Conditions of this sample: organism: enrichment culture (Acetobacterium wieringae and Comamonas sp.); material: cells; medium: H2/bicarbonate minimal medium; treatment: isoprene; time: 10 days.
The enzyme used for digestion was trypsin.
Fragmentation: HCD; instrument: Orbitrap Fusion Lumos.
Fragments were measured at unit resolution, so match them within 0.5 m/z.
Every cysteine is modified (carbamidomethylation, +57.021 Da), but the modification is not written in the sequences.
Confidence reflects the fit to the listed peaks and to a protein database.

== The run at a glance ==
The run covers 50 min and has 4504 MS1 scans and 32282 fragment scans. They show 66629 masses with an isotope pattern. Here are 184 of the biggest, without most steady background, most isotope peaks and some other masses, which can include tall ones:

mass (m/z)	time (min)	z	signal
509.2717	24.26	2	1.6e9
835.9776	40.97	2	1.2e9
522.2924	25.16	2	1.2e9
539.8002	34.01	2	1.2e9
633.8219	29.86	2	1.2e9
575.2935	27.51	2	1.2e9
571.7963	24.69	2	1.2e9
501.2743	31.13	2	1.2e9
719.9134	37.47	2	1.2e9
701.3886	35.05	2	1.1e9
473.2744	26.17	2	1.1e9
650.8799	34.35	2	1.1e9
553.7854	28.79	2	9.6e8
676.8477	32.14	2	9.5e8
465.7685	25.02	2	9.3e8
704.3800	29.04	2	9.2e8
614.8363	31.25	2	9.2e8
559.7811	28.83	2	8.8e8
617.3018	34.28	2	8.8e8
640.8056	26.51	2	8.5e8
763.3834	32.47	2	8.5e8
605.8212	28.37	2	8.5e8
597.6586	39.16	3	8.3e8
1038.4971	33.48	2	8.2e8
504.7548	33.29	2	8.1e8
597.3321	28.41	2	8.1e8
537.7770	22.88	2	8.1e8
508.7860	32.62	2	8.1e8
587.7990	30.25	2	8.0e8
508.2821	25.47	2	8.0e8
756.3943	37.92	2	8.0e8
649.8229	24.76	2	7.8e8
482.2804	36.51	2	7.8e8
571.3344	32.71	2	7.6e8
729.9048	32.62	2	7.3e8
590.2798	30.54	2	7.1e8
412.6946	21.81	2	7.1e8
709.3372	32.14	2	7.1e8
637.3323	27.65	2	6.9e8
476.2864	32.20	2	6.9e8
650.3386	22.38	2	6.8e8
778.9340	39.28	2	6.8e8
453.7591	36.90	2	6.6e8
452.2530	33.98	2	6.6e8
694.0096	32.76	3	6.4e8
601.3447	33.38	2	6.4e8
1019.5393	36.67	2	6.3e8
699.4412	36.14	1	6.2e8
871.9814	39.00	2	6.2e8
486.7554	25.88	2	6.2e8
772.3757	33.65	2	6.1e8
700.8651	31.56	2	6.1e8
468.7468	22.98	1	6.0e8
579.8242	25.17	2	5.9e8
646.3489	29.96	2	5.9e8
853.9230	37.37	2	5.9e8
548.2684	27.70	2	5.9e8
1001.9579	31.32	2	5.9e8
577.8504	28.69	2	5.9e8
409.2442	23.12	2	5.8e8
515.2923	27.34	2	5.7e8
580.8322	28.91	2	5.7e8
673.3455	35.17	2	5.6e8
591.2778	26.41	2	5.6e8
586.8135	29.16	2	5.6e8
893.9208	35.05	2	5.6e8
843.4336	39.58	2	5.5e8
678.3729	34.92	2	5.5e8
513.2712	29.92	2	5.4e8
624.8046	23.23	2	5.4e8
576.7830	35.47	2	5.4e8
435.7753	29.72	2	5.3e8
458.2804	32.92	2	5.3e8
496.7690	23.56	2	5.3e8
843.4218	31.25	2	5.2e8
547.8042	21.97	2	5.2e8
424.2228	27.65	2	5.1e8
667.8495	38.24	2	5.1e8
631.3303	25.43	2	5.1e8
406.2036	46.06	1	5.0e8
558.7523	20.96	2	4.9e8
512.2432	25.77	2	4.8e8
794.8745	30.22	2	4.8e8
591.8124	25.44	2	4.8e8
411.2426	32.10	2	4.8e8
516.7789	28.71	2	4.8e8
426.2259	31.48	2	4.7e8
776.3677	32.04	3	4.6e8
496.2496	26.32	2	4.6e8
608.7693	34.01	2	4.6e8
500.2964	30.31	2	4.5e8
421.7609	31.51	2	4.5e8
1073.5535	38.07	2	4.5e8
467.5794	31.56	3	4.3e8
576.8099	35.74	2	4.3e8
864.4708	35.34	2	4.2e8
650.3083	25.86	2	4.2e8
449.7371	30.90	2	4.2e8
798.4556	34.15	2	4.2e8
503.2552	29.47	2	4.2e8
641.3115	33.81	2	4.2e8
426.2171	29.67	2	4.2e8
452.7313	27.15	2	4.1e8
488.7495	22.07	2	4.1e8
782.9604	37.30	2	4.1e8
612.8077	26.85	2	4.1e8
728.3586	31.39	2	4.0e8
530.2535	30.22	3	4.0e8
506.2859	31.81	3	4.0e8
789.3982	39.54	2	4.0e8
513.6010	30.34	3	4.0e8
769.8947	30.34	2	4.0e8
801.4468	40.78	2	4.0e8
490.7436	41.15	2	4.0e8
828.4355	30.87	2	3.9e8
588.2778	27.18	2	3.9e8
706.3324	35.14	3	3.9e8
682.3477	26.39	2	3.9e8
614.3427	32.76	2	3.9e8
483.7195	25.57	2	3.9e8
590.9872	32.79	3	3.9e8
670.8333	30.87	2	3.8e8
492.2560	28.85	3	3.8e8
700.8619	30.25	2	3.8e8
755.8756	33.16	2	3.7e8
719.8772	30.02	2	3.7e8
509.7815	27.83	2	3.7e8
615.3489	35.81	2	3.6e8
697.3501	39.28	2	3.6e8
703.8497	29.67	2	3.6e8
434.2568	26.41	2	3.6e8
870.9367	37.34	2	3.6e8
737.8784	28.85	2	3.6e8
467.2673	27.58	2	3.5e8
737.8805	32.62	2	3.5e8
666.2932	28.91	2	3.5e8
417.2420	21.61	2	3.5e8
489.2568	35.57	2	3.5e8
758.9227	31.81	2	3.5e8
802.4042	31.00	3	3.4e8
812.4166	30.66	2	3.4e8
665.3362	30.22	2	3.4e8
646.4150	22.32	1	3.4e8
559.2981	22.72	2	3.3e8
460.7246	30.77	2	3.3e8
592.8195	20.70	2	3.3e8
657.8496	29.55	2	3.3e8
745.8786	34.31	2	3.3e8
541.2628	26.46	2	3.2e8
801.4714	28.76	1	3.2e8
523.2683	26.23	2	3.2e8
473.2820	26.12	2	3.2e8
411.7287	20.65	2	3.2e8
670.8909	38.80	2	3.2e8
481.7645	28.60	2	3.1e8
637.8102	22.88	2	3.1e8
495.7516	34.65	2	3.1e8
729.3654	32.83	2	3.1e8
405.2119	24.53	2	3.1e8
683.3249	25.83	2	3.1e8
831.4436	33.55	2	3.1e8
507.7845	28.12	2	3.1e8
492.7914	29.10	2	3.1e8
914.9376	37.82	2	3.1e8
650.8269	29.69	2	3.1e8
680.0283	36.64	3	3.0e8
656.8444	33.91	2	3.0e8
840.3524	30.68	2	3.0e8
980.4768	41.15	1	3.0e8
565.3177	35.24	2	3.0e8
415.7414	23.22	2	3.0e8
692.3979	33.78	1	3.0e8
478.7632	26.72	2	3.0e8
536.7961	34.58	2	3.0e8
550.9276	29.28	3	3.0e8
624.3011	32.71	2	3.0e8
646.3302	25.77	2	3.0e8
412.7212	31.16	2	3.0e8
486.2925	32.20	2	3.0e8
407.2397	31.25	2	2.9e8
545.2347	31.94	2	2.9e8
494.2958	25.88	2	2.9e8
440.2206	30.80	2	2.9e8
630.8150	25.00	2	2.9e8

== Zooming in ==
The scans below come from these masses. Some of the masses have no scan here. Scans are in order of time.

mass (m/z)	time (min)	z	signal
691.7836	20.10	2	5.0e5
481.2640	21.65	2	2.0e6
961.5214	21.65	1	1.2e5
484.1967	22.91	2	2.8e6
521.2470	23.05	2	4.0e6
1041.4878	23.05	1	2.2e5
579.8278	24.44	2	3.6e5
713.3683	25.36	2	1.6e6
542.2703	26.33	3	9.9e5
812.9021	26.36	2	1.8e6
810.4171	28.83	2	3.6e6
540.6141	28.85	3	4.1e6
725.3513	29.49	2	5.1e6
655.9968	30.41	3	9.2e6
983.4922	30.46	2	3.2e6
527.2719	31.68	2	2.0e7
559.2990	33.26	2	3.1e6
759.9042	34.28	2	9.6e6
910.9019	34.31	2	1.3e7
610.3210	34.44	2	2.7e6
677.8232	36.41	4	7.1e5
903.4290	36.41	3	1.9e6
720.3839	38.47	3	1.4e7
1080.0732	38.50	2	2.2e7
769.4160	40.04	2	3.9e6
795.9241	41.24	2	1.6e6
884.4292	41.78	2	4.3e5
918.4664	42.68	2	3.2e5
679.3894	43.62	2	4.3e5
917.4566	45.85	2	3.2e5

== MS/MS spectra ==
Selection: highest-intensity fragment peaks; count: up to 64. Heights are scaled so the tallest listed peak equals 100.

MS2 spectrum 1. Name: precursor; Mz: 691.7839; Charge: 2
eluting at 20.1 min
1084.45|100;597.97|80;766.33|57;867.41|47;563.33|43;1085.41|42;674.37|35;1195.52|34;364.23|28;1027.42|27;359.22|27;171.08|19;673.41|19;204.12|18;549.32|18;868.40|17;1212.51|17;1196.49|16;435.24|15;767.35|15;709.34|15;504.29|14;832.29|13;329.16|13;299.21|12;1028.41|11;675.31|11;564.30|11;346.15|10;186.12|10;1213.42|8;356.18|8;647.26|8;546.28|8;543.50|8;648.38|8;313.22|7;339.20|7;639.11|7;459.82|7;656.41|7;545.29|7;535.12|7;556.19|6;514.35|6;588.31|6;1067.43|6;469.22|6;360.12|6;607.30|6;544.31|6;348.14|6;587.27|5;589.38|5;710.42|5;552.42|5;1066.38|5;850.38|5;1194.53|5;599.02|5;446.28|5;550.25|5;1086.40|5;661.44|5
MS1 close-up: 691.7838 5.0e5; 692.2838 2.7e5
Top hit: AVQGCTGCNACGK
Est. probability: 99%
Competing matches: none close
Peak identities: {"y10": 1084.45, "y11-H2O^2": 597.97, "y7": 766.33, "y8": 867.41, "y10 iso1": 1085.41, "b7": 674.37, "y11-NH3": 1195.52, "y3": 364.23, "y9": 1027.42, "b2": 171.08, "y2": 204.12, "y5": 549.32, "y8 iso1": 868.40, "y11": 1212.51, "y11-NH3 iso1": 1196.49, "y4": 435.24, "y7 iso1": 767.35, "y6": 709.34, "b3": 299.21, "y9 iso1": 1028.41, "b7 iso1": 675.31, "y3-H2O": 346.15, "y2-H2O": 186.12, "y11 iso1": 1213.42, "b4": 356.18, "y12-H2O^2": 647.26, "b4-NH3": 339.20, "y9^2": 514.35, "y10-NH3": 1067.43, "y6 iso1": 710.42, "y10-H2O": 1066.38, "y8-NH3": 850.38, "y11-H2O": 1194.53, "y5 iso1": 550.25}

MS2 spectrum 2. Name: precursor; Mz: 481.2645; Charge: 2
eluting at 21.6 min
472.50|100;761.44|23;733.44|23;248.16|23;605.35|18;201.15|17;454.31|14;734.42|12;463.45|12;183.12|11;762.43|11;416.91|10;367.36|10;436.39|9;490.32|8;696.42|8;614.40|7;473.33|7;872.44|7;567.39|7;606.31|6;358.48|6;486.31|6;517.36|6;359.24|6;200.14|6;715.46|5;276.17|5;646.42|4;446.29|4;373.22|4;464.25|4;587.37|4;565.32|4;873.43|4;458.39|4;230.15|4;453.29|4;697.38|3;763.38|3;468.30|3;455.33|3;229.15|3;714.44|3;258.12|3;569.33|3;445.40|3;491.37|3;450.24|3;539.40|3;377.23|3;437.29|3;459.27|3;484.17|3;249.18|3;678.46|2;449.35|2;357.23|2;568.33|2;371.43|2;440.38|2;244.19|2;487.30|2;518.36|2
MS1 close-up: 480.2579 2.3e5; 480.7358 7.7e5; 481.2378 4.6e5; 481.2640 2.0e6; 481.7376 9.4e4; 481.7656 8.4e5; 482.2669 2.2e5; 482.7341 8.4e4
Top hit: EVKDLETK
Est. probability: 99%
Competing matches: none close
Peak identities: {"parent-H2O^2": 472.50, "y6": 733.44, "y2": 248.16, "y5": 605.35, "a2": 201.15, "b4-H2O": 454.31, "y6 iso1": 734.42, "y7^2": 416.91, "y6^2": 367.36, "y4": 490.32, "b6-H2O": 696.42, "b5-H2O": 567.39, "y5 iso1": 606.31, "y6-H2O": 715.46, "y5-H2O": 587.37, "y2-H2O": 230.15, "b2": 229.15, "b6": 714.44, "y4 iso1": 491.37, "y3": 377.23, "b3": 357.23}

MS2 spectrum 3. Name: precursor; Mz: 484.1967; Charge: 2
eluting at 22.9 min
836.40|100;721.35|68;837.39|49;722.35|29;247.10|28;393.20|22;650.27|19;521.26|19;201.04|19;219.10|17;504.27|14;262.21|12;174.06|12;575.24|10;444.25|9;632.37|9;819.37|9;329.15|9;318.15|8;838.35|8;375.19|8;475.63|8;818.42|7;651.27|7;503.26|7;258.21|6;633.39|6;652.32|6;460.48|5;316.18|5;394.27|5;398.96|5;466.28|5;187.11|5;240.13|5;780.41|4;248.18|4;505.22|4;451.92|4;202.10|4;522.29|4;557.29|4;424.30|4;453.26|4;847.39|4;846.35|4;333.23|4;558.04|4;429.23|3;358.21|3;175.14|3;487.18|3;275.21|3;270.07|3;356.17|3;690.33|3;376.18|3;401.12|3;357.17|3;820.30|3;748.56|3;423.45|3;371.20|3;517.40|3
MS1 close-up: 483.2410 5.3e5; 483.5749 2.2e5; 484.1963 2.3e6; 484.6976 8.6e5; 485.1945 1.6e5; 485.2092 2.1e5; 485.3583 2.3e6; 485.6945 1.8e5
Top hit: MDAEQMDK
Est. probability: 99%
Competing matches: none close
Peak identities: {"y7": 836.40, "y6": 721.35, "y7 iso1": 837.39, "y6 iso1": 722.35, "b2": 247.10, "y3": 393.20, "y5": 650.27, "y4": 521.26, "a2": 219.10, "y4-NH3": 504.27, "y2": 262.21, "b5": 575.24, "y5-H2O": 632.37, "y7-NH3": 819.37, "b3": 318.15, "y3-H2O": 375.19, "y7-H2O": 818.42, "y5 iso1": 651.27, "y4-H2O": 503.26, "y3 iso1": 394.27, "y4-NH3 iso1": 505.22, "y4 iso1": 522.29, "b5-H2O": 557.29, "b4-H2O": 429.23, "y7-NH3 iso1": 820.30}

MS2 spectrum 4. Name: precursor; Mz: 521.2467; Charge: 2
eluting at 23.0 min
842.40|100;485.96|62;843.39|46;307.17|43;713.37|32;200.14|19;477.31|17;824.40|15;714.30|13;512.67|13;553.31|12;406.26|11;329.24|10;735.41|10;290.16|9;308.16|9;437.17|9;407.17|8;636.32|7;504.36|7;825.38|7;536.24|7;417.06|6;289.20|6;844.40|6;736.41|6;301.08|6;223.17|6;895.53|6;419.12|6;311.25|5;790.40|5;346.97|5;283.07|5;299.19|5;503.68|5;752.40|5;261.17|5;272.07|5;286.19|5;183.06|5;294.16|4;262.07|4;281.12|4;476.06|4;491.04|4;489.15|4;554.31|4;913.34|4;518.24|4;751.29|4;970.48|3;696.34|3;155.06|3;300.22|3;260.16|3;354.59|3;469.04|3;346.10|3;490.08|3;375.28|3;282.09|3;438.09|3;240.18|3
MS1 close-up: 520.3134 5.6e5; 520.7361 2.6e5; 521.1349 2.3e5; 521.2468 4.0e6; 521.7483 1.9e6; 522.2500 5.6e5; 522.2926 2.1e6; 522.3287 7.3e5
Top hit: AKECFVCK
Est. probability: 99%
Competing matches: none close
Peak identities: {"y6": 842.40, "y7^2": 485.96, "y6 iso1": 843.39, "y2": 307.17, "y5": 713.37, "b2": 200.14, "y6-H2O": 824.40, "y5 iso1": 714.30, "y4": 553.31, "y3": 406.26, "b3": 329.24, "b6": 735.41, "y2-NH3": 290.16, "b5": 636.32, "y2-H2O": 289.20, "b7": 895.53, "b3-H2O": 311.25, "b2-NH3": 183.06, "b4": 489.15, "y4 iso1": 554.31, "y7": 970.48, "y5-NH3": 696.34}

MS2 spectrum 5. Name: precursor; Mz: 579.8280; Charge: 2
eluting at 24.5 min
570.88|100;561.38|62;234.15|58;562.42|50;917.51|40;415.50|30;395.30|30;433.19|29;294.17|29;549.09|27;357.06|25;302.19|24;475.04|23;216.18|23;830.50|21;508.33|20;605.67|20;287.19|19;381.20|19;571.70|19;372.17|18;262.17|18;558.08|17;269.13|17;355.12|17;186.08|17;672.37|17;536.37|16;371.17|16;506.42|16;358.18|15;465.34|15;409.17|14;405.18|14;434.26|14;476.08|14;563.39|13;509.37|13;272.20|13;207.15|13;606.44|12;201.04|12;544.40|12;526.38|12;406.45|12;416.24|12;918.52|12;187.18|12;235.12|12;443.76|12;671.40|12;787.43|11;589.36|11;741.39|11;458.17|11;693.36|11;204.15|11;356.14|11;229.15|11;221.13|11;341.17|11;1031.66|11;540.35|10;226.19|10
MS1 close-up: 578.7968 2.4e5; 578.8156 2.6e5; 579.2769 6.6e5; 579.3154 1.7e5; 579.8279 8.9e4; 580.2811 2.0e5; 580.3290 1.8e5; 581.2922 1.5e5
Top hit: no peptide assigned

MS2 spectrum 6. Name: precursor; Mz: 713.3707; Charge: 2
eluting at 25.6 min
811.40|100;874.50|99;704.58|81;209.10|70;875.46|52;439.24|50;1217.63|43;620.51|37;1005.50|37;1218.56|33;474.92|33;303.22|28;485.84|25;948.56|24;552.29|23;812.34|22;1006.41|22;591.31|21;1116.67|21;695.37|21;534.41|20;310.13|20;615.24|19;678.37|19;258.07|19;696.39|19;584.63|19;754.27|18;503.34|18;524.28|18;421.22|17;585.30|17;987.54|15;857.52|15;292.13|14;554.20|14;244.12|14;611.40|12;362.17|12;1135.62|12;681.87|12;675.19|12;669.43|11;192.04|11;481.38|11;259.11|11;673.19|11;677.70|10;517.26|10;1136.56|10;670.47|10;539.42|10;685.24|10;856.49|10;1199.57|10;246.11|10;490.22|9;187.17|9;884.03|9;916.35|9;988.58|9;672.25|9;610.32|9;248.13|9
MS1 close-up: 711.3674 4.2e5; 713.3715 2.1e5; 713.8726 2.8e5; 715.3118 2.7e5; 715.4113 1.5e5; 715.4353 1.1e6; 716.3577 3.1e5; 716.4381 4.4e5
Top hit: AHTEIPSVTQNTK
Est. probability: 99%
Competing matches: none close
Peak identities: {"y8": 874.50, "parent-H2O^2": 704.58, "b2": 209.10, "y8 iso1": 875.46, "b4": 439.24, "y11": 1217.63, "y11 iso1": 1218.56, "b5": 552.29, "y5": 591.31, "y10": 1116.67, "b3": 310.13, "a5": 524.28, "b4-H2O": 421.22, "y9": 987.54, "b3-H2O": 292.13, "y3": 362.17, "y8-H2O": 856.49, "y4": 490.22, "y9 iso1": 988.58, "y2": 248.13}

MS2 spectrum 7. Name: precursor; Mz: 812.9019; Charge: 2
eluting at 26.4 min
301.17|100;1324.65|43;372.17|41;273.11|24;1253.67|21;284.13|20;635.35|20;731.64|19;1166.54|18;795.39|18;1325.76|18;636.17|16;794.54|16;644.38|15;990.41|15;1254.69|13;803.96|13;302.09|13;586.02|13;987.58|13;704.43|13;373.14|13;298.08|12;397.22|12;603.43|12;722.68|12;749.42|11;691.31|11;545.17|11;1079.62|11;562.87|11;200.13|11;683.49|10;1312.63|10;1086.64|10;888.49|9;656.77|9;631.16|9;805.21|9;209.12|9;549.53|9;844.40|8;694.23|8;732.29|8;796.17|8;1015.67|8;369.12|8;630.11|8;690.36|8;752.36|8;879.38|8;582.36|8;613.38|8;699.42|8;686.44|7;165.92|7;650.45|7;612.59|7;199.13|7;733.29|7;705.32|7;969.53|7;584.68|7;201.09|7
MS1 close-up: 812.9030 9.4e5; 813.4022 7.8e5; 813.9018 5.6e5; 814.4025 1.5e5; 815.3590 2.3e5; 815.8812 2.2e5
Top hit: YHASSGTTGKPTVVGY
Est. probability: 99%
Competing matches: none close
Peak identities: {"b2": 301.17, "y14": 1324.65, "b3": 372.17, "a2": 273.11, "y13": 1253.67, "b2-NH3": 284.13, "y6": 635.35, "y15^2": 731.64, "y12": 1166.54, "y14 iso1": 1325.76, "b13^2": 644.38, "b10": 990.41, "y13 iso1": 1254.69, "parent-H2O^2": 803.96, "b7": 704.43, "b3 iso1": 373.14, "y11": 1079.62, "b9-H2O": 844.40, "b7-H2O": 686.44, "b7 iso1": 705.32}

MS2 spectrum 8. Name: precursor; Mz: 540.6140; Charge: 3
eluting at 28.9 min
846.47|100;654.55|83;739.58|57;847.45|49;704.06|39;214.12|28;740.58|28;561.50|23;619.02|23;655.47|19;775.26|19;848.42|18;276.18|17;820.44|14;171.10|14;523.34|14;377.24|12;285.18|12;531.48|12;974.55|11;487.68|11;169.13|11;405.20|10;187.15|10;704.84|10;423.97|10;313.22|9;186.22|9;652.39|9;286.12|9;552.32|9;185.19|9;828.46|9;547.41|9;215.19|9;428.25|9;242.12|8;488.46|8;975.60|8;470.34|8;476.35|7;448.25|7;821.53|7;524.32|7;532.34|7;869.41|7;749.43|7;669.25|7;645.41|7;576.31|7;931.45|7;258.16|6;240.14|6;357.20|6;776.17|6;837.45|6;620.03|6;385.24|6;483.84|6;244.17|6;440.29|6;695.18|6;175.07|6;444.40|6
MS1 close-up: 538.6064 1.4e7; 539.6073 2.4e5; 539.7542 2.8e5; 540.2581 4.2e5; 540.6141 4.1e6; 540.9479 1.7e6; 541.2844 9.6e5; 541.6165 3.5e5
Top hit: AAAVADFKPSDVATEK
Est. probability: 99%
Competing matches: none close
Peak identities: {"y8": 846.47, "y12^2": 654.55, "y14^2": 739.58, "y8 iso1": 847.45, "y13^2": 704.06, "b3": 214.12, "y10^2": 561.50, "y11^2": 619.02, "y15^2": 775.26, "y2": 276.18, "y3": 377.24, "a4": 285.18, "y9": 974.55, "y8^2": 423.97, "b4": 313.22, "a3": 186.22, "y10-H2O^2": 552.32, "y8-H2O": 828.46, "y5": 547.41, "y9 iso1": 975.60, "y4": 448.25, "y7": 749.43, "y2-H2O": 258.16}

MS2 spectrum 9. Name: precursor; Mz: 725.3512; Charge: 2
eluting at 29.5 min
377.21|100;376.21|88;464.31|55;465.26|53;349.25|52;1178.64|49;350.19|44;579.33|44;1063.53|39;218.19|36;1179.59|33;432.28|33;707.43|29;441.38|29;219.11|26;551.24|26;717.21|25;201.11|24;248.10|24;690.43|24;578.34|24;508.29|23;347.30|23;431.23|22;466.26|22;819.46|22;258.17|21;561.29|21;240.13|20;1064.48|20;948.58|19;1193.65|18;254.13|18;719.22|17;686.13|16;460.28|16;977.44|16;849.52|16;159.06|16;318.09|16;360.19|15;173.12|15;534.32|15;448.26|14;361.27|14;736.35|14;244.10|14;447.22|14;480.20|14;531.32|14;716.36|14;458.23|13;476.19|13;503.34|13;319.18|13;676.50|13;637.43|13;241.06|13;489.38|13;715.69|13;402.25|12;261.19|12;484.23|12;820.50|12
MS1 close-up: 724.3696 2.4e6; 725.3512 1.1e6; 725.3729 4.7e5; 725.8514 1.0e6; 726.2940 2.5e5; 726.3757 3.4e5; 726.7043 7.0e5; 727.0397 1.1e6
Top hit: ASLDDEEETIVTK
Est. probability: 99%
Competing matches: none close
Peak identities: {"y10": 1178.64, "y9": 1063.53, "y10 iso1": 1179.59, "y2": 248.10, "y6": 690.43, "y3": 347.30, "y7": 819.46, "y5": 561.29, "y9 iso1": 1064.48, "y8": 948.58, "b3-H2O": 254.13, "y4": 460.28, "b2": 159.06, "a3": 244.10, "parent-H2O^2": 716.36, "b5-H2O": 484.23, "y7 iso1": 820.50}

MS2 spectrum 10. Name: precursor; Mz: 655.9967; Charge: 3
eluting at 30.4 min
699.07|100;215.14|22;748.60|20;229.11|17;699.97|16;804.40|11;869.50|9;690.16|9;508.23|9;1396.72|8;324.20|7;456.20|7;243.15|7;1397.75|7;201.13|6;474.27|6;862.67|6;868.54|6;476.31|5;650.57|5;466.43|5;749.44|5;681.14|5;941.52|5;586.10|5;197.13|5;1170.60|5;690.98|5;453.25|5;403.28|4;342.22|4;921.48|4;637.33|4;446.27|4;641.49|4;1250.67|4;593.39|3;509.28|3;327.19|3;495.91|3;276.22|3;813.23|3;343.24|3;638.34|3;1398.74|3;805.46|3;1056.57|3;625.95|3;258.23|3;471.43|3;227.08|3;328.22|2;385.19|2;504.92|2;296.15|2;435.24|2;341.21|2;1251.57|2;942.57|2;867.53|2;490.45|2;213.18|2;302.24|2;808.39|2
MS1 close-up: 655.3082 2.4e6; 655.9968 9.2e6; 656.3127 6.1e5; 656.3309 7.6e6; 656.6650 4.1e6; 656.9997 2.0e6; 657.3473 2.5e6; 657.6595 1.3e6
Top hit: EIVEVPENDHSQISLEK
Est. probability: 99%
Competing matches: none close
Peak identities: {"y12^2": 699.07, "a2": 215.14, "y13^2": 748.60, "y7": 804.40, "y12-H2O^2 or y12-NH3^2": 690.16, "y12": 1396.72, "b3-H2O": 324.20, "b2": 243.15, "y12 iso1": 1397.75, "y15^2": 862.67, "y4": 476.31, "y8": 941.52, "y10": 1170.60, "b4-H2O": 453.25, "b3": 342.22, "y2": 276.22, "y7 iso1": 805.46, "y9": 1056.57, "y2-H2O": 258.23, "y8 iso1": 942.57}

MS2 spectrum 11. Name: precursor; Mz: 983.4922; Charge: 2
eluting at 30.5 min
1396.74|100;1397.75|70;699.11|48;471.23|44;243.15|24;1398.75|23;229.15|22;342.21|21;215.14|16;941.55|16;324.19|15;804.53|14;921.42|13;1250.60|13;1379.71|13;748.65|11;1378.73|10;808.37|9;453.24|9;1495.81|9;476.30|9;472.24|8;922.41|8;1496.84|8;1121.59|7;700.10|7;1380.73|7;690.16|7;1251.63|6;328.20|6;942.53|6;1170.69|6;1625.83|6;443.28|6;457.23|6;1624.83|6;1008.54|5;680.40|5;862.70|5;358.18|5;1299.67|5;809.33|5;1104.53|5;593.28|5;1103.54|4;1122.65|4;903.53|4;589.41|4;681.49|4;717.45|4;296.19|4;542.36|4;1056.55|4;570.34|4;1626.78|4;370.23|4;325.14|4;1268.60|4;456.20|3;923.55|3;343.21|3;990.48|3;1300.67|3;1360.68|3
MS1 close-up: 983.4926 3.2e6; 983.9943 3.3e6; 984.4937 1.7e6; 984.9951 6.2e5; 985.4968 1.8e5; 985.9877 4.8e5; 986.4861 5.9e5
Same neutral mass as scan 10, in a different charge state and at about the same time. Recurring here: scan 10's y7, y8, y9, y10, y12, y12^2, y13^2 and y15^2.
Top hit: EIVEVPENDHSQISLEK
Est. probability: 99%
Competing matches: none close
Peak identities: {"y12": 1396.74, "y12 iso1": 1397.75, "y12^2": 699.11, "b4": 471.23, "b2": 243.15, "b3": 342.21, "a2": 215.14, "y8": 941.55, "b3-H2O": 324.19, "y7": 804.53, "y12-NH3": 1379.71, "y13^2": 748.65, "y12-H2O": 1378.73, "b4-H2O": 453.24, "y13": 1495.81, "y4": 476.30, "b4 iso1": 472.24, "y13 iso1": 1496.84, "y12-NH3 iso1": 1380.73, "y8 iso1": 942.53, "y10": 1170.69, "y14 iso1": 1625.83, "a4": 443.28, "y14": 1624.83, "b9-NH3": 1008.54, "y15^2": 862.70, "y11": 1299.67, "y5": 589.41, "y6": 717.45, "a5": 542.36, "y9": 1056.55, "b5": 570.34, "y11 iso1": 1300.67, "b12-NH3": 1360.68}

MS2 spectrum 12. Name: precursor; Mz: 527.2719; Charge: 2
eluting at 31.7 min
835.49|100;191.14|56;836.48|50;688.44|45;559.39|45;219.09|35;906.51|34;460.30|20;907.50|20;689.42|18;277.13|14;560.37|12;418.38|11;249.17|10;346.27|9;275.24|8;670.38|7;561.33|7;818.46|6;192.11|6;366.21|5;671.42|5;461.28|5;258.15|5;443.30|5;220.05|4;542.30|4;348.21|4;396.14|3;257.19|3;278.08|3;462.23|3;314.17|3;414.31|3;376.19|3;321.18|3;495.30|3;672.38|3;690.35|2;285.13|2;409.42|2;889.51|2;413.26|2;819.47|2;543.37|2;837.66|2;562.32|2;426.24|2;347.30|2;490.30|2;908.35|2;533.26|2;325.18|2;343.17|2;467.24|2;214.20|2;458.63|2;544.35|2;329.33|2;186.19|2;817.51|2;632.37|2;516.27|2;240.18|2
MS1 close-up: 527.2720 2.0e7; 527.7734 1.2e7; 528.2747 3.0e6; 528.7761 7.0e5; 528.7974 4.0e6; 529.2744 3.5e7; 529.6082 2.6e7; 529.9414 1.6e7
Top hit: FAFEVNAQK
Est. probability: 99%
Competing matches: none close
Peak identities: {"y7": 835.49, "a2": 191.14, "y7 iso1": 836.48, "y6": 688.44, "y5": 559.39, "b2": 219.09, "y8": 906.51, "y4": 460.30, "b8": 907.50, "y6 iso1": 689.42, "y5 iso1": 560.37, "y7^2": 418.38, "y3": 346.27, "y2": 275.24, "y6-H2O": 670.38, "y7-NH3": 818.46, "b3": 366.21, "y4 iso1": 461.28, "y2-NH3": 258.15, "y4-NH3": 443.30, "y5-NH3": 542.30, "b3-H2O": 348.21, "y2-H2O": 257.19, "b4": 495.30, "y7-NH3 iso1": 819.47, "y5-NH3 iso1": 543.37, "b8 iso1": 908.35}

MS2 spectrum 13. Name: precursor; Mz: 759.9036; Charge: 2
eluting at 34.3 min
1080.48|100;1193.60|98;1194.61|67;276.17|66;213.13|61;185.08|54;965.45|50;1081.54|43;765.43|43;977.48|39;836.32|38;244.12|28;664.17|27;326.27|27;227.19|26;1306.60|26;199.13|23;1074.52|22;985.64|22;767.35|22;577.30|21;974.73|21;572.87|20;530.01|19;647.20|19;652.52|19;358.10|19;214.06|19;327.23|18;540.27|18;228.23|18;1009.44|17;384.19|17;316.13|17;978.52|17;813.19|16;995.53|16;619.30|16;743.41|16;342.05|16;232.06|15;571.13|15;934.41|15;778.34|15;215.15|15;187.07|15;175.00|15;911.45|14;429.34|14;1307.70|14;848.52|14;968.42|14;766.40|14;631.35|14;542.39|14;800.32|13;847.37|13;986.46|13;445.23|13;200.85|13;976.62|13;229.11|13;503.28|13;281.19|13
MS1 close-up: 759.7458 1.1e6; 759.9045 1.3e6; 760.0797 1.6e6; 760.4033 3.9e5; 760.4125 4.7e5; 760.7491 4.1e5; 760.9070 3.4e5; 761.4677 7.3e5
Top hit: VLILDEATSSVDTR
Est. probability: 99%
Competing matches: none close
Peak identities: {"y10": 1080.48, "y11": 1193.60, "y11 iso1": 1194.61, "y2": 276.17, "b2": 213.13, "a2": 185.08, "y9": 965.45, "y10 iso1": 1081.54, "y7": 765.43, "y8": 836.32, "b3": 326.27, "y12": 1306.60, "y5": 577.30, "y1": 175.00, "y12 iso1": 1307.70, "y7 iso1": 766.40}

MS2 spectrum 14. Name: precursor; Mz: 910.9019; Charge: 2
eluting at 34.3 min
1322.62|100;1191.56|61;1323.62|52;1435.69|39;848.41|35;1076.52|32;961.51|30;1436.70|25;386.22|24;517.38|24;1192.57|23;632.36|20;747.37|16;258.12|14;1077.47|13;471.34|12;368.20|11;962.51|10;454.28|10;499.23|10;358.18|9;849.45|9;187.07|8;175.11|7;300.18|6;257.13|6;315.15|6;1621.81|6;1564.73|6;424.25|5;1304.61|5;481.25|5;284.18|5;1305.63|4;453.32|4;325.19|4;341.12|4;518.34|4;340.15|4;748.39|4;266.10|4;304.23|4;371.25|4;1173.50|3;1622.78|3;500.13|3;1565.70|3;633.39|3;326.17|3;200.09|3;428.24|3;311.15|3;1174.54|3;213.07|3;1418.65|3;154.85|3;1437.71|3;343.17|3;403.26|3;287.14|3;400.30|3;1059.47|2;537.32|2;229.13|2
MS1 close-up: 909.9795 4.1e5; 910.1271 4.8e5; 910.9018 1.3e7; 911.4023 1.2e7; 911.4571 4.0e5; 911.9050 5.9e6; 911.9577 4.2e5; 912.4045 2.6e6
Top hit: AGAGEIMDDLTDDNVER
Est. probability: 99%
Competing matches: none close
Peak identities: {"y11": 1322.62, "y10": 1191.56, "y11 iso1": 1323.62, "y12": 1435.69, "y7": 848.41, "y9": 1076.52, "y8": 961.51, "y12 iso1": 1436.70, "b5": 386.22, "y4": 517.38, "y10 iso1": 1192.57, "y5": 632.36, "y6": 747.37, "y9 iso1": 1077.47, "a6": 471.34, "b5-H2O": 368.20, "y8 iso1": 962.51, "b6": 499.23, "a5": 358.18, "y7 iso1": 849.45, "y1": 175.11, "b4": 257.13, "y14": 1621.81, "y13": 1564.73, "y4 iso1": 518.34, "y6 iso1": 748.39, "y2": 304.23, "y10-H2O": 1173.50, "y14 iso1": 1622.78, "b6 iso1": 500.13, "y13 iso1": 1565.70, "y5 iso1": 633.39, "b3": 200.09, "y3": 403.26, "y2-NH3": 287.14, "y9-NH3": 1059.47, "a4": 229.13}

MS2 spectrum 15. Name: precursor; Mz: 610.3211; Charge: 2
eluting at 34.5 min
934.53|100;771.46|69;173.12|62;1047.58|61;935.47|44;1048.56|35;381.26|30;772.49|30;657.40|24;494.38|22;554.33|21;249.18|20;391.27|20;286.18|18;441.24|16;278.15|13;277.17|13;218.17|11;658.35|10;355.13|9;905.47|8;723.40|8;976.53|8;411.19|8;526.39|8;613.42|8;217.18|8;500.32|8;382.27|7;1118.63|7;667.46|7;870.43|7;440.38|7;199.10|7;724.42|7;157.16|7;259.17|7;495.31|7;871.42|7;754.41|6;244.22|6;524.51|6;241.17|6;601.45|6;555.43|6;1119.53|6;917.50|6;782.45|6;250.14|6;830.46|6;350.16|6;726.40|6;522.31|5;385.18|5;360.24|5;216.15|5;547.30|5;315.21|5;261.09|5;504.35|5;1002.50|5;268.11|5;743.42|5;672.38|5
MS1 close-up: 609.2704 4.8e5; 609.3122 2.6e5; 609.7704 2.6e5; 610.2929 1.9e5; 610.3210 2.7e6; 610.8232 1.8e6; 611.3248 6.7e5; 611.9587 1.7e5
Top hit: TALYNYLYAK
Est. probability: 99%
Competing matches: none close
Peak identities: {"y7": 934.53, "y6": 771.46, "b2": 173.12, "y8": 1047.58, "y7 iso1": 935.47, "y8 iso1": 1048.56, "y3": 381.26, "y6 iso1": 772.49, "y5": 657.40, "y4": 494.38, "b3": 286.18, "y2": 218.17, "y5 iso1": 658.35, "y3 iso1": 382.27, "y9": 1118.63, "y4 iso1": 495.31, "y6-NH3": 754.41, "y8^2": 524.51, "parent-H2O^2": 601.45, "y9 iso1": 1119.53, "y7-NH3": 917.50, "b6": 726.40, "b8": 1002.50, "b3-H2O": 268.11}

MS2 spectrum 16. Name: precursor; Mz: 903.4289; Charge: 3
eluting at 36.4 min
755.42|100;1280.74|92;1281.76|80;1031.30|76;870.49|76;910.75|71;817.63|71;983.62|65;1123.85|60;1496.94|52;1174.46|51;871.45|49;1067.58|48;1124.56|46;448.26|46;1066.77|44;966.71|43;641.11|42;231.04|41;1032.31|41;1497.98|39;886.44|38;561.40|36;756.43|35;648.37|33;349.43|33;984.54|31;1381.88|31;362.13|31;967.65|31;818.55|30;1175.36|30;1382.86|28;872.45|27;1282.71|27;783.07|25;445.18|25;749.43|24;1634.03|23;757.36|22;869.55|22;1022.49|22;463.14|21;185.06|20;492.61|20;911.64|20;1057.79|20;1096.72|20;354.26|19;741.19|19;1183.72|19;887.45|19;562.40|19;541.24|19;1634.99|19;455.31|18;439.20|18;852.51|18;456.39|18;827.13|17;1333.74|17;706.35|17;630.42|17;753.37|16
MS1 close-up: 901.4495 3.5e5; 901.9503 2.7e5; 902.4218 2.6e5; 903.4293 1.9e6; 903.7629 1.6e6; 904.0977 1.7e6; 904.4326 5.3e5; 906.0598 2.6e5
Top hit: DDMTNAGAIWHDTPSIIDGHIVSSR
Est. probability: 99%
Competing matches: none close
Peak identities: {"y7": 755.42, "y12": 1280.74, "y12 iso1": 1281.76, "y19^2": 1031.30, "y8": 870.49, "y16^2": 910.75, "y15^2": 817.63, "y9": 983.62, "y21^2": 1123.85, "y14": 1496.94, "y22^2": 1174.46, "y8 iso1": 871.45, "y4": 448.26, "y20^2": 1066.77, "y12^2": 641.11, "b2": 231.04, "y14 iso1": 1497.98, "y5": 561.40, "y7 iso1": 756.43, "b6": 648.37, "y9 iso1": 984.54, "y13": 1381.88, "b3": 362.13, "y13 iso1": 1382.86, "y22^3": 783.07, "b4-H2O": 445.18, "b4": 463.14, "y9^2": 492.61, "y20-H2O^2": 1057.79, "y10": 1096.72, "y11": 1183.72, "y8-H2O": 852.51, "y23^3": 827.13}

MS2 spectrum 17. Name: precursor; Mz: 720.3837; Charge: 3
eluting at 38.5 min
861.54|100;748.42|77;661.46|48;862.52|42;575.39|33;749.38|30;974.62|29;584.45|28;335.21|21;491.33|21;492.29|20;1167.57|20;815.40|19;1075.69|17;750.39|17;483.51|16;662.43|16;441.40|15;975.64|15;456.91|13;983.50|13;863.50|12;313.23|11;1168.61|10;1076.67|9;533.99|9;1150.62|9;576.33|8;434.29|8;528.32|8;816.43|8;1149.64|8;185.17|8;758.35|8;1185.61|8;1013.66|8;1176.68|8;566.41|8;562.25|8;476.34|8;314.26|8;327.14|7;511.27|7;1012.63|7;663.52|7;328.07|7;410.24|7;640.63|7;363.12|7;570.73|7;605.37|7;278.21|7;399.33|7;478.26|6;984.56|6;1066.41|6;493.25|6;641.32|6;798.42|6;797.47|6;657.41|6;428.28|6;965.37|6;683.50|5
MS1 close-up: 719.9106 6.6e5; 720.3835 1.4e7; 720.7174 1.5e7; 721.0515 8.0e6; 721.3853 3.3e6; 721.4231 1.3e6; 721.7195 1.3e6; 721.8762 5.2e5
Top hit: IAQQSETGPATTIISGLGVGMK
Est. probability: 99%
Competing matches: none close
Peak identities: {"y9": 861.54, "y8": 748.42, "y7": 661.46, "y9 iso1": 862.52, "y8 iso1": 749.38, "y10": 974.62, "b12-H2O^2": 584.45, "y3": 335.21, "y5": 491.33, "b12-H2O": 1167.57, "b8": 815.40, "y11": 1075.69, "y7 iso1": 662.43, "b4": 441.40, "y10 iso1": 975.64, "b9^2": 456.91, "b10": 983.50, "b3": 313.23, "b12-H2O iso1": 1168.61, "y11 iso1": 1076.67, "b11-H2O^2": 533.99, "y4": 434.29, "b5": 528.32, "b2": 185.17, "b7": 758.35, "b12": 1185.61, "y12": 1176.68, "b5-NH3": 511.27, "y2": 278.21, "b10 iso1": 984.56, "b8-NH3": 798.42, "b8-H2O": 797.47, "b6": 657.41}

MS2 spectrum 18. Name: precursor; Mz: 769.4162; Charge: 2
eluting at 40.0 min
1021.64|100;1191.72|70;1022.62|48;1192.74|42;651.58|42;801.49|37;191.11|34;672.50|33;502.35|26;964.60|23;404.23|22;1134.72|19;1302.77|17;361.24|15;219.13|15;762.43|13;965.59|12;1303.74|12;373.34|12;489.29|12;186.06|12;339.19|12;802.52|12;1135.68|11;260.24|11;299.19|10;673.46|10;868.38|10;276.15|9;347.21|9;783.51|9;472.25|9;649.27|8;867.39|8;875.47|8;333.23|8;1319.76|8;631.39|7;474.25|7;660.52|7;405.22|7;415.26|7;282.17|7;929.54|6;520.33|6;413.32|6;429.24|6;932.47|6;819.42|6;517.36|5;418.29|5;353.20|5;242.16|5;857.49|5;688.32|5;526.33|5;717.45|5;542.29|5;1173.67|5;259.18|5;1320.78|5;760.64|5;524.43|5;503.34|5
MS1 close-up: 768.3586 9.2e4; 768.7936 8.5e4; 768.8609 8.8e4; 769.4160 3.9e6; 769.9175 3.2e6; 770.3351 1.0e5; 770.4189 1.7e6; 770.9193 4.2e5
Top hit: AFQGLGYEGLELLK
Est. probability: 99%
Competing matches: none close
Peak identities: {"y9": 1021.64, "y11": 1191.72, "y9 iso1": 1022.62, "y11 iso1": 1192.74, "y12-H2O^2": 651.58, "y7": 801.49, "a2": 191.11, "y6": 672.50, "y4": 502.35, "y8": 964.60, "b4": 404.23, "y10": 1134.72, "y12-NH3": 1302.77, "b2": 219.13, "y8 iso1": 965.59, "y12-NH3 iso1": 1303.74, "y3": 373.34, "a5": 489.29, "y7 iso1": 802.52, "y10 iso1": 1135.68, "y2": 260.24, "y6 iso1": 673.46, "b3": 347.21, "y7-H2O": 783.51, "y12": 1319.76, "y12^2": 660.52, "b4 iso1": 405.22, "b5": 517.36, "y2-H2O": 242.16, "y11-H2O": 1173.67, "y12 iso1": 1320.78, "parent-H2O^2": 760.64, "y4 iso1": 503.34}

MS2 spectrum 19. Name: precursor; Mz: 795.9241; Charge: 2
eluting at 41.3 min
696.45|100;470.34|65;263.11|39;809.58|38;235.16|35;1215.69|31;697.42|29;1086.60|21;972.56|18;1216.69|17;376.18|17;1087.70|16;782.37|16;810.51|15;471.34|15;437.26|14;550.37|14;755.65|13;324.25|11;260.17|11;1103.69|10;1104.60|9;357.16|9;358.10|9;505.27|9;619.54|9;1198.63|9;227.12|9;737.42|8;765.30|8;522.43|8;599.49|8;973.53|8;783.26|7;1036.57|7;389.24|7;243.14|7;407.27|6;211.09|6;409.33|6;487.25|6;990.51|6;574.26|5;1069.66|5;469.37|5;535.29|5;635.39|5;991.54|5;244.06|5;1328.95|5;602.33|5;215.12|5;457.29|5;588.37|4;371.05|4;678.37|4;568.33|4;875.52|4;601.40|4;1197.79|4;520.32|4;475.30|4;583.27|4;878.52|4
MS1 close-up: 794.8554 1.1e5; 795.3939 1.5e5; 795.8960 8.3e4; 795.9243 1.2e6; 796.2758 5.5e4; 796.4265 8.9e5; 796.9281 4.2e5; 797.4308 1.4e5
Top hit: DFIENYLPEPILK
Est. probability: 99%
Competing matches: none close
Peak identities: {"y6": 696.45, "y4": 470.34, "b2": 263.11, "y7": 809.58, "a2": 235.16, "y10": 1215.69, "y6 iso1": 697.42, "y9": 1086.60, "y8": 972.56, "y10 iso1": 1216.69, "b3": 376.18, "y9 iso1": 1087.70, "b6": 782.37, "y7 iso1": 810.51, "y4 iso1": 471.34, "y2": 260.17, "b4": 505.27, "y10-NH3": 1198.63, "b6-NH3": 765.30, "y8 iso1": 973.53, "b6 iso1": 783.26, "y2-NH3": 243.14, "b4-H2O": 487.25, "y9-NH3": 1069.66, "b5-NH3": 602.33, "y6-H2O": 678.37, "b5-H2O": 601.40, "y10-H2O": 1197.79, "b7-NH3": 878.52}

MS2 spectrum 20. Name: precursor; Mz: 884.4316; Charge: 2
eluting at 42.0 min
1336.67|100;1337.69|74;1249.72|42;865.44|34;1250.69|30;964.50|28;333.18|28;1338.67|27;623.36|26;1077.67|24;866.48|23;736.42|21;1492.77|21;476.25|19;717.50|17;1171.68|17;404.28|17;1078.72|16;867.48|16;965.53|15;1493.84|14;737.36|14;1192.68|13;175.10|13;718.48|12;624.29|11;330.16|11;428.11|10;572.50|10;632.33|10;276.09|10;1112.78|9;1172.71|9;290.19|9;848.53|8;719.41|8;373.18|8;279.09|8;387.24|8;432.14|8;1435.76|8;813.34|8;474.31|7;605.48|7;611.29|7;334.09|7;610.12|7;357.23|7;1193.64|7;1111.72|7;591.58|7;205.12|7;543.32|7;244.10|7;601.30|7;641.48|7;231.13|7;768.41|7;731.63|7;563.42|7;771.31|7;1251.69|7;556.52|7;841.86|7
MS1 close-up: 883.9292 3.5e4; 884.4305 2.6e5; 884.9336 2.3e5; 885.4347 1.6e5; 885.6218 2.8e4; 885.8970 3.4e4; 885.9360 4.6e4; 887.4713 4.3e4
Top hit: GAFGVSGDLVEIFGEDR
Est. probability: 99%
Competing matches: none close
Peak identities: {"y12": 1336.67, "y12 iso1": 1337.69, "y11": 1249.72, "y7": 865.44, "y11 iso1": 1250.69, "y8": 964.50, "b4": 333.18, "y5": 623.36, "y9": 1077.67, "y7 iso1": 866.48, "y6": 736.42, "y14": 1492.77, "y4": 476.25, "a5": 404.28, "y9 iso1": 1078.72, "y8 iso1": 965.53, "y14 iso1": 1493.84, "y10": 1192.68, "y1": 175.10, "y5 iso1": 624.29, "b3": 276.09, "y2": 290.19, "b5": 432.14, "y13": 1435.76, "y10 iso1": 1193.64}

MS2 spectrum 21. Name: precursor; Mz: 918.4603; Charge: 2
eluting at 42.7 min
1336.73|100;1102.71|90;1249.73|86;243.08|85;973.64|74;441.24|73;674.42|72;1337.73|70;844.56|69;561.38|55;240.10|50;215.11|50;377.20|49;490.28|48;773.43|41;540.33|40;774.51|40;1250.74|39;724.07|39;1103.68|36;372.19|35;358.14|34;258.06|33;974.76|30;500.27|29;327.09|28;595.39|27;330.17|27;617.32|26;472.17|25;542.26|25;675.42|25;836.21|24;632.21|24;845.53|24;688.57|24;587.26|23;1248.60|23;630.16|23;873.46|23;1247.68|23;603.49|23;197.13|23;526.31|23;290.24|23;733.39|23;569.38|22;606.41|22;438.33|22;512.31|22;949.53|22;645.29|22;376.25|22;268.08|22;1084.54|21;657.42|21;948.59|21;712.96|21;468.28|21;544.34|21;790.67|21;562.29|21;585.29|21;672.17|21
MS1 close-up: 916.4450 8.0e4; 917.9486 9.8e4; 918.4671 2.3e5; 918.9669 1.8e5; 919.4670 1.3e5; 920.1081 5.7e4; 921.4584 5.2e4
Top hit: LEEQSFEEAVLALTEK
Est. probability: 90%
Competing matches: none close
Peak identities: {"y12": 1336.73, "y10": 1102.71, "y11": 1249.73, "b2": 243.08, "y9": 973.64, "y6": 674.42, "y12 iso1": 1337.73, "y8": 844.56, "y5": 561.38, "a2": 215.11, "y3": 377.20, "y4": 490.28, "y7": 773.43, "y11 iso1": 1250.74, "y10 iso1": 1103.68, "b3": 372.19, "y9 iso1": 974.76, "b4": 500.27, "y6 iso1": 675.42, "y8 iso1": 845.53, "b5": 587.26, "a11": 1247.68, "b5-H2O": 569.38, "y6-NH3": 657.42, "y5-NH3": 544.34, "y5 iso1": 562.29}

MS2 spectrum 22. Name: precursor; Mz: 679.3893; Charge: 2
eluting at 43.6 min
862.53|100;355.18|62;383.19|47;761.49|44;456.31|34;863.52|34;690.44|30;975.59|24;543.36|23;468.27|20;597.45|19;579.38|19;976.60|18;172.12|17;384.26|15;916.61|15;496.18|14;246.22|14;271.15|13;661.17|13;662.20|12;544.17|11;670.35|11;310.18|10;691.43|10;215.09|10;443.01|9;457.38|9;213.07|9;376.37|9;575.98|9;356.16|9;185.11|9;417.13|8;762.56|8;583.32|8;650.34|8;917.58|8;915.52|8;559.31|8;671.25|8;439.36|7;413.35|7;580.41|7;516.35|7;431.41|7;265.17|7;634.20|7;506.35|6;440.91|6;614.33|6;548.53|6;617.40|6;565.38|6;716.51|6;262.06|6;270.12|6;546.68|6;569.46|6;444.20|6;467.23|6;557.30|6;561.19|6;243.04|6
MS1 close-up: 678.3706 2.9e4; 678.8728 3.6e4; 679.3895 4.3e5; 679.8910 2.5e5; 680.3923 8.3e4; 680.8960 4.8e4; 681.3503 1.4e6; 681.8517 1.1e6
Top hit: (pyro)-QTGLITAFSPIVK
Est. probability: 99%
Competing matches: none close
Peak identities: {"y8": 862.53, "a4": 355.18, "b4": 383.19, "y7": 761.49, "y4": 456.31, "y8 iso1": 863.52, "y6": 690.44, "y9": 975.59, "y5": 543.36, "a5": 468.27, "b6": 597.45, "b6-H2O": 579.38, "y9 iso1": 976.60, "b4 iso1": 384.26, "b5": 496.18, "y2": 246.22, "parent-H2O^2": 670.35, "y6 iso1": 691.43, "y4 iso1": 457.38, "b2": 213.07, "a2": 185.11, "y7 iso1": 762.56, "b7-H2O": 650.34, "y4-NH3": 439.36, "b3": 270.12}

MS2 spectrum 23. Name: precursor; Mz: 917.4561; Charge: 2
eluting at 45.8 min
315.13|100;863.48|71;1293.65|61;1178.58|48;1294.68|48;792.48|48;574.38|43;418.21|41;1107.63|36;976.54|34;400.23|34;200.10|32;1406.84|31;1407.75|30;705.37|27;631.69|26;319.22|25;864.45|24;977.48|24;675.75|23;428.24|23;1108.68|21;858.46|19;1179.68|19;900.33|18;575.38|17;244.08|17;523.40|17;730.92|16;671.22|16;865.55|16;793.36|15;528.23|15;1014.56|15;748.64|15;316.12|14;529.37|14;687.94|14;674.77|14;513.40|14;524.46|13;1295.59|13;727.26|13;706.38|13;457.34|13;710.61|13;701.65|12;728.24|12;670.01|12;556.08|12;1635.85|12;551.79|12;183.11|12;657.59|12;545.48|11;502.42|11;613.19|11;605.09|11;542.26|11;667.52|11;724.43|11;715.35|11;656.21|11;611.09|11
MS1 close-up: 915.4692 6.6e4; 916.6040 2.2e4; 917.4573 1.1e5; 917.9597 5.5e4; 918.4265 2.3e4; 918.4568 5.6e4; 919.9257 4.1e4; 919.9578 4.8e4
Top hit: AQDILDAMIASMGVVGDK
Est. probability: 99%
Competing matches: none close
Peak identities: {"b3": 315.13, "y9": 863.48, "y13": 1293.65, "y12": 1178.58, "y13 iso1": 1294.68, "y8": 792.48, "y6": 574.38, "y4": 418.21, "y11": 1107.63, "y10": 976.54, "a4 or y4-H2O": 400.23, "b2": 200.10, "y14": 1406.84, "y14 iso1": 1407.75, "y7": 705.37, "y3": 319.22, "y9 iso1": 864.45, "y10 iso1": 977.48, "b4": 428.24, "y11 iso1": 1108.68, "b8": 858.46, "y12 iso1": 1179.68, "y6 iso1": 575.38, "y2-H2O": 244.08, "b5-H2O": 523.40, "y8 iso1": 793.36, "a10": 1014.56, "a5": 513.40, "b7": 727.26, "y7 iso1": 706.38, "b2-NH3": 183.11, "y11-H2O^2": 545.48, "b6": 656.21}

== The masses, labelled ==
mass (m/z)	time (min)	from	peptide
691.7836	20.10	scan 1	AVQGCTGCNACGK
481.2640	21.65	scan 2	EVKDLETK
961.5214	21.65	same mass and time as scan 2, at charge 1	EVKDLETK
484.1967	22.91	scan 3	MDAEQMDK
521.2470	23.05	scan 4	AKECFVCK
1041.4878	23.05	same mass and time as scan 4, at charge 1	AKECFVCK
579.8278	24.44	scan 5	no label
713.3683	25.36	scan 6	AHTEIPSVTQNTK
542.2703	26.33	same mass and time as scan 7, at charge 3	YHASSGTTGKPTVVGY
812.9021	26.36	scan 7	YHASSGTTGKPTVVGY
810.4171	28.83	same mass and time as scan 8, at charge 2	AAAVADFKPSDVATEK
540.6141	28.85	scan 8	AAAVADFKPSDVATEK
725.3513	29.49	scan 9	ASLDDEEETIVTK
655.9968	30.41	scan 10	EIVEVPENDHSQISLEK
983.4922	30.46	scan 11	EIVEVPENDHSQISLEK
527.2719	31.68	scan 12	FAFEVNAQK
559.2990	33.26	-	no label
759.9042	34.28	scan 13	VLILDEATSSVDTR
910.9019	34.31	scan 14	AGAGEIMDDLTDDNVER
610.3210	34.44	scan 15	TALYNYLYAK
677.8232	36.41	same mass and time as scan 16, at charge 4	DDMTNAGAIWHDTPSIIDGHIVSSR
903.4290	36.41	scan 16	DDMTNAGAIWHDTPSIIDGHIVSSR
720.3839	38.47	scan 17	IAQQSETGPATTIISGLGVGMK
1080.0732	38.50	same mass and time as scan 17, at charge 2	IAQQSETGPATTIISGLGVGMK
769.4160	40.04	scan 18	AFQGLGYEGLELLK
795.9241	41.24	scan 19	DFIENYLPEPILK
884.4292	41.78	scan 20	GAFGVSGDLVEIFGEDR
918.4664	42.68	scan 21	LEEQSFEEAVLALTEK
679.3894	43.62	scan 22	(pyro)-QTGLITAFSPIVK
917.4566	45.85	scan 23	AQDILDAMIASMGVVGDK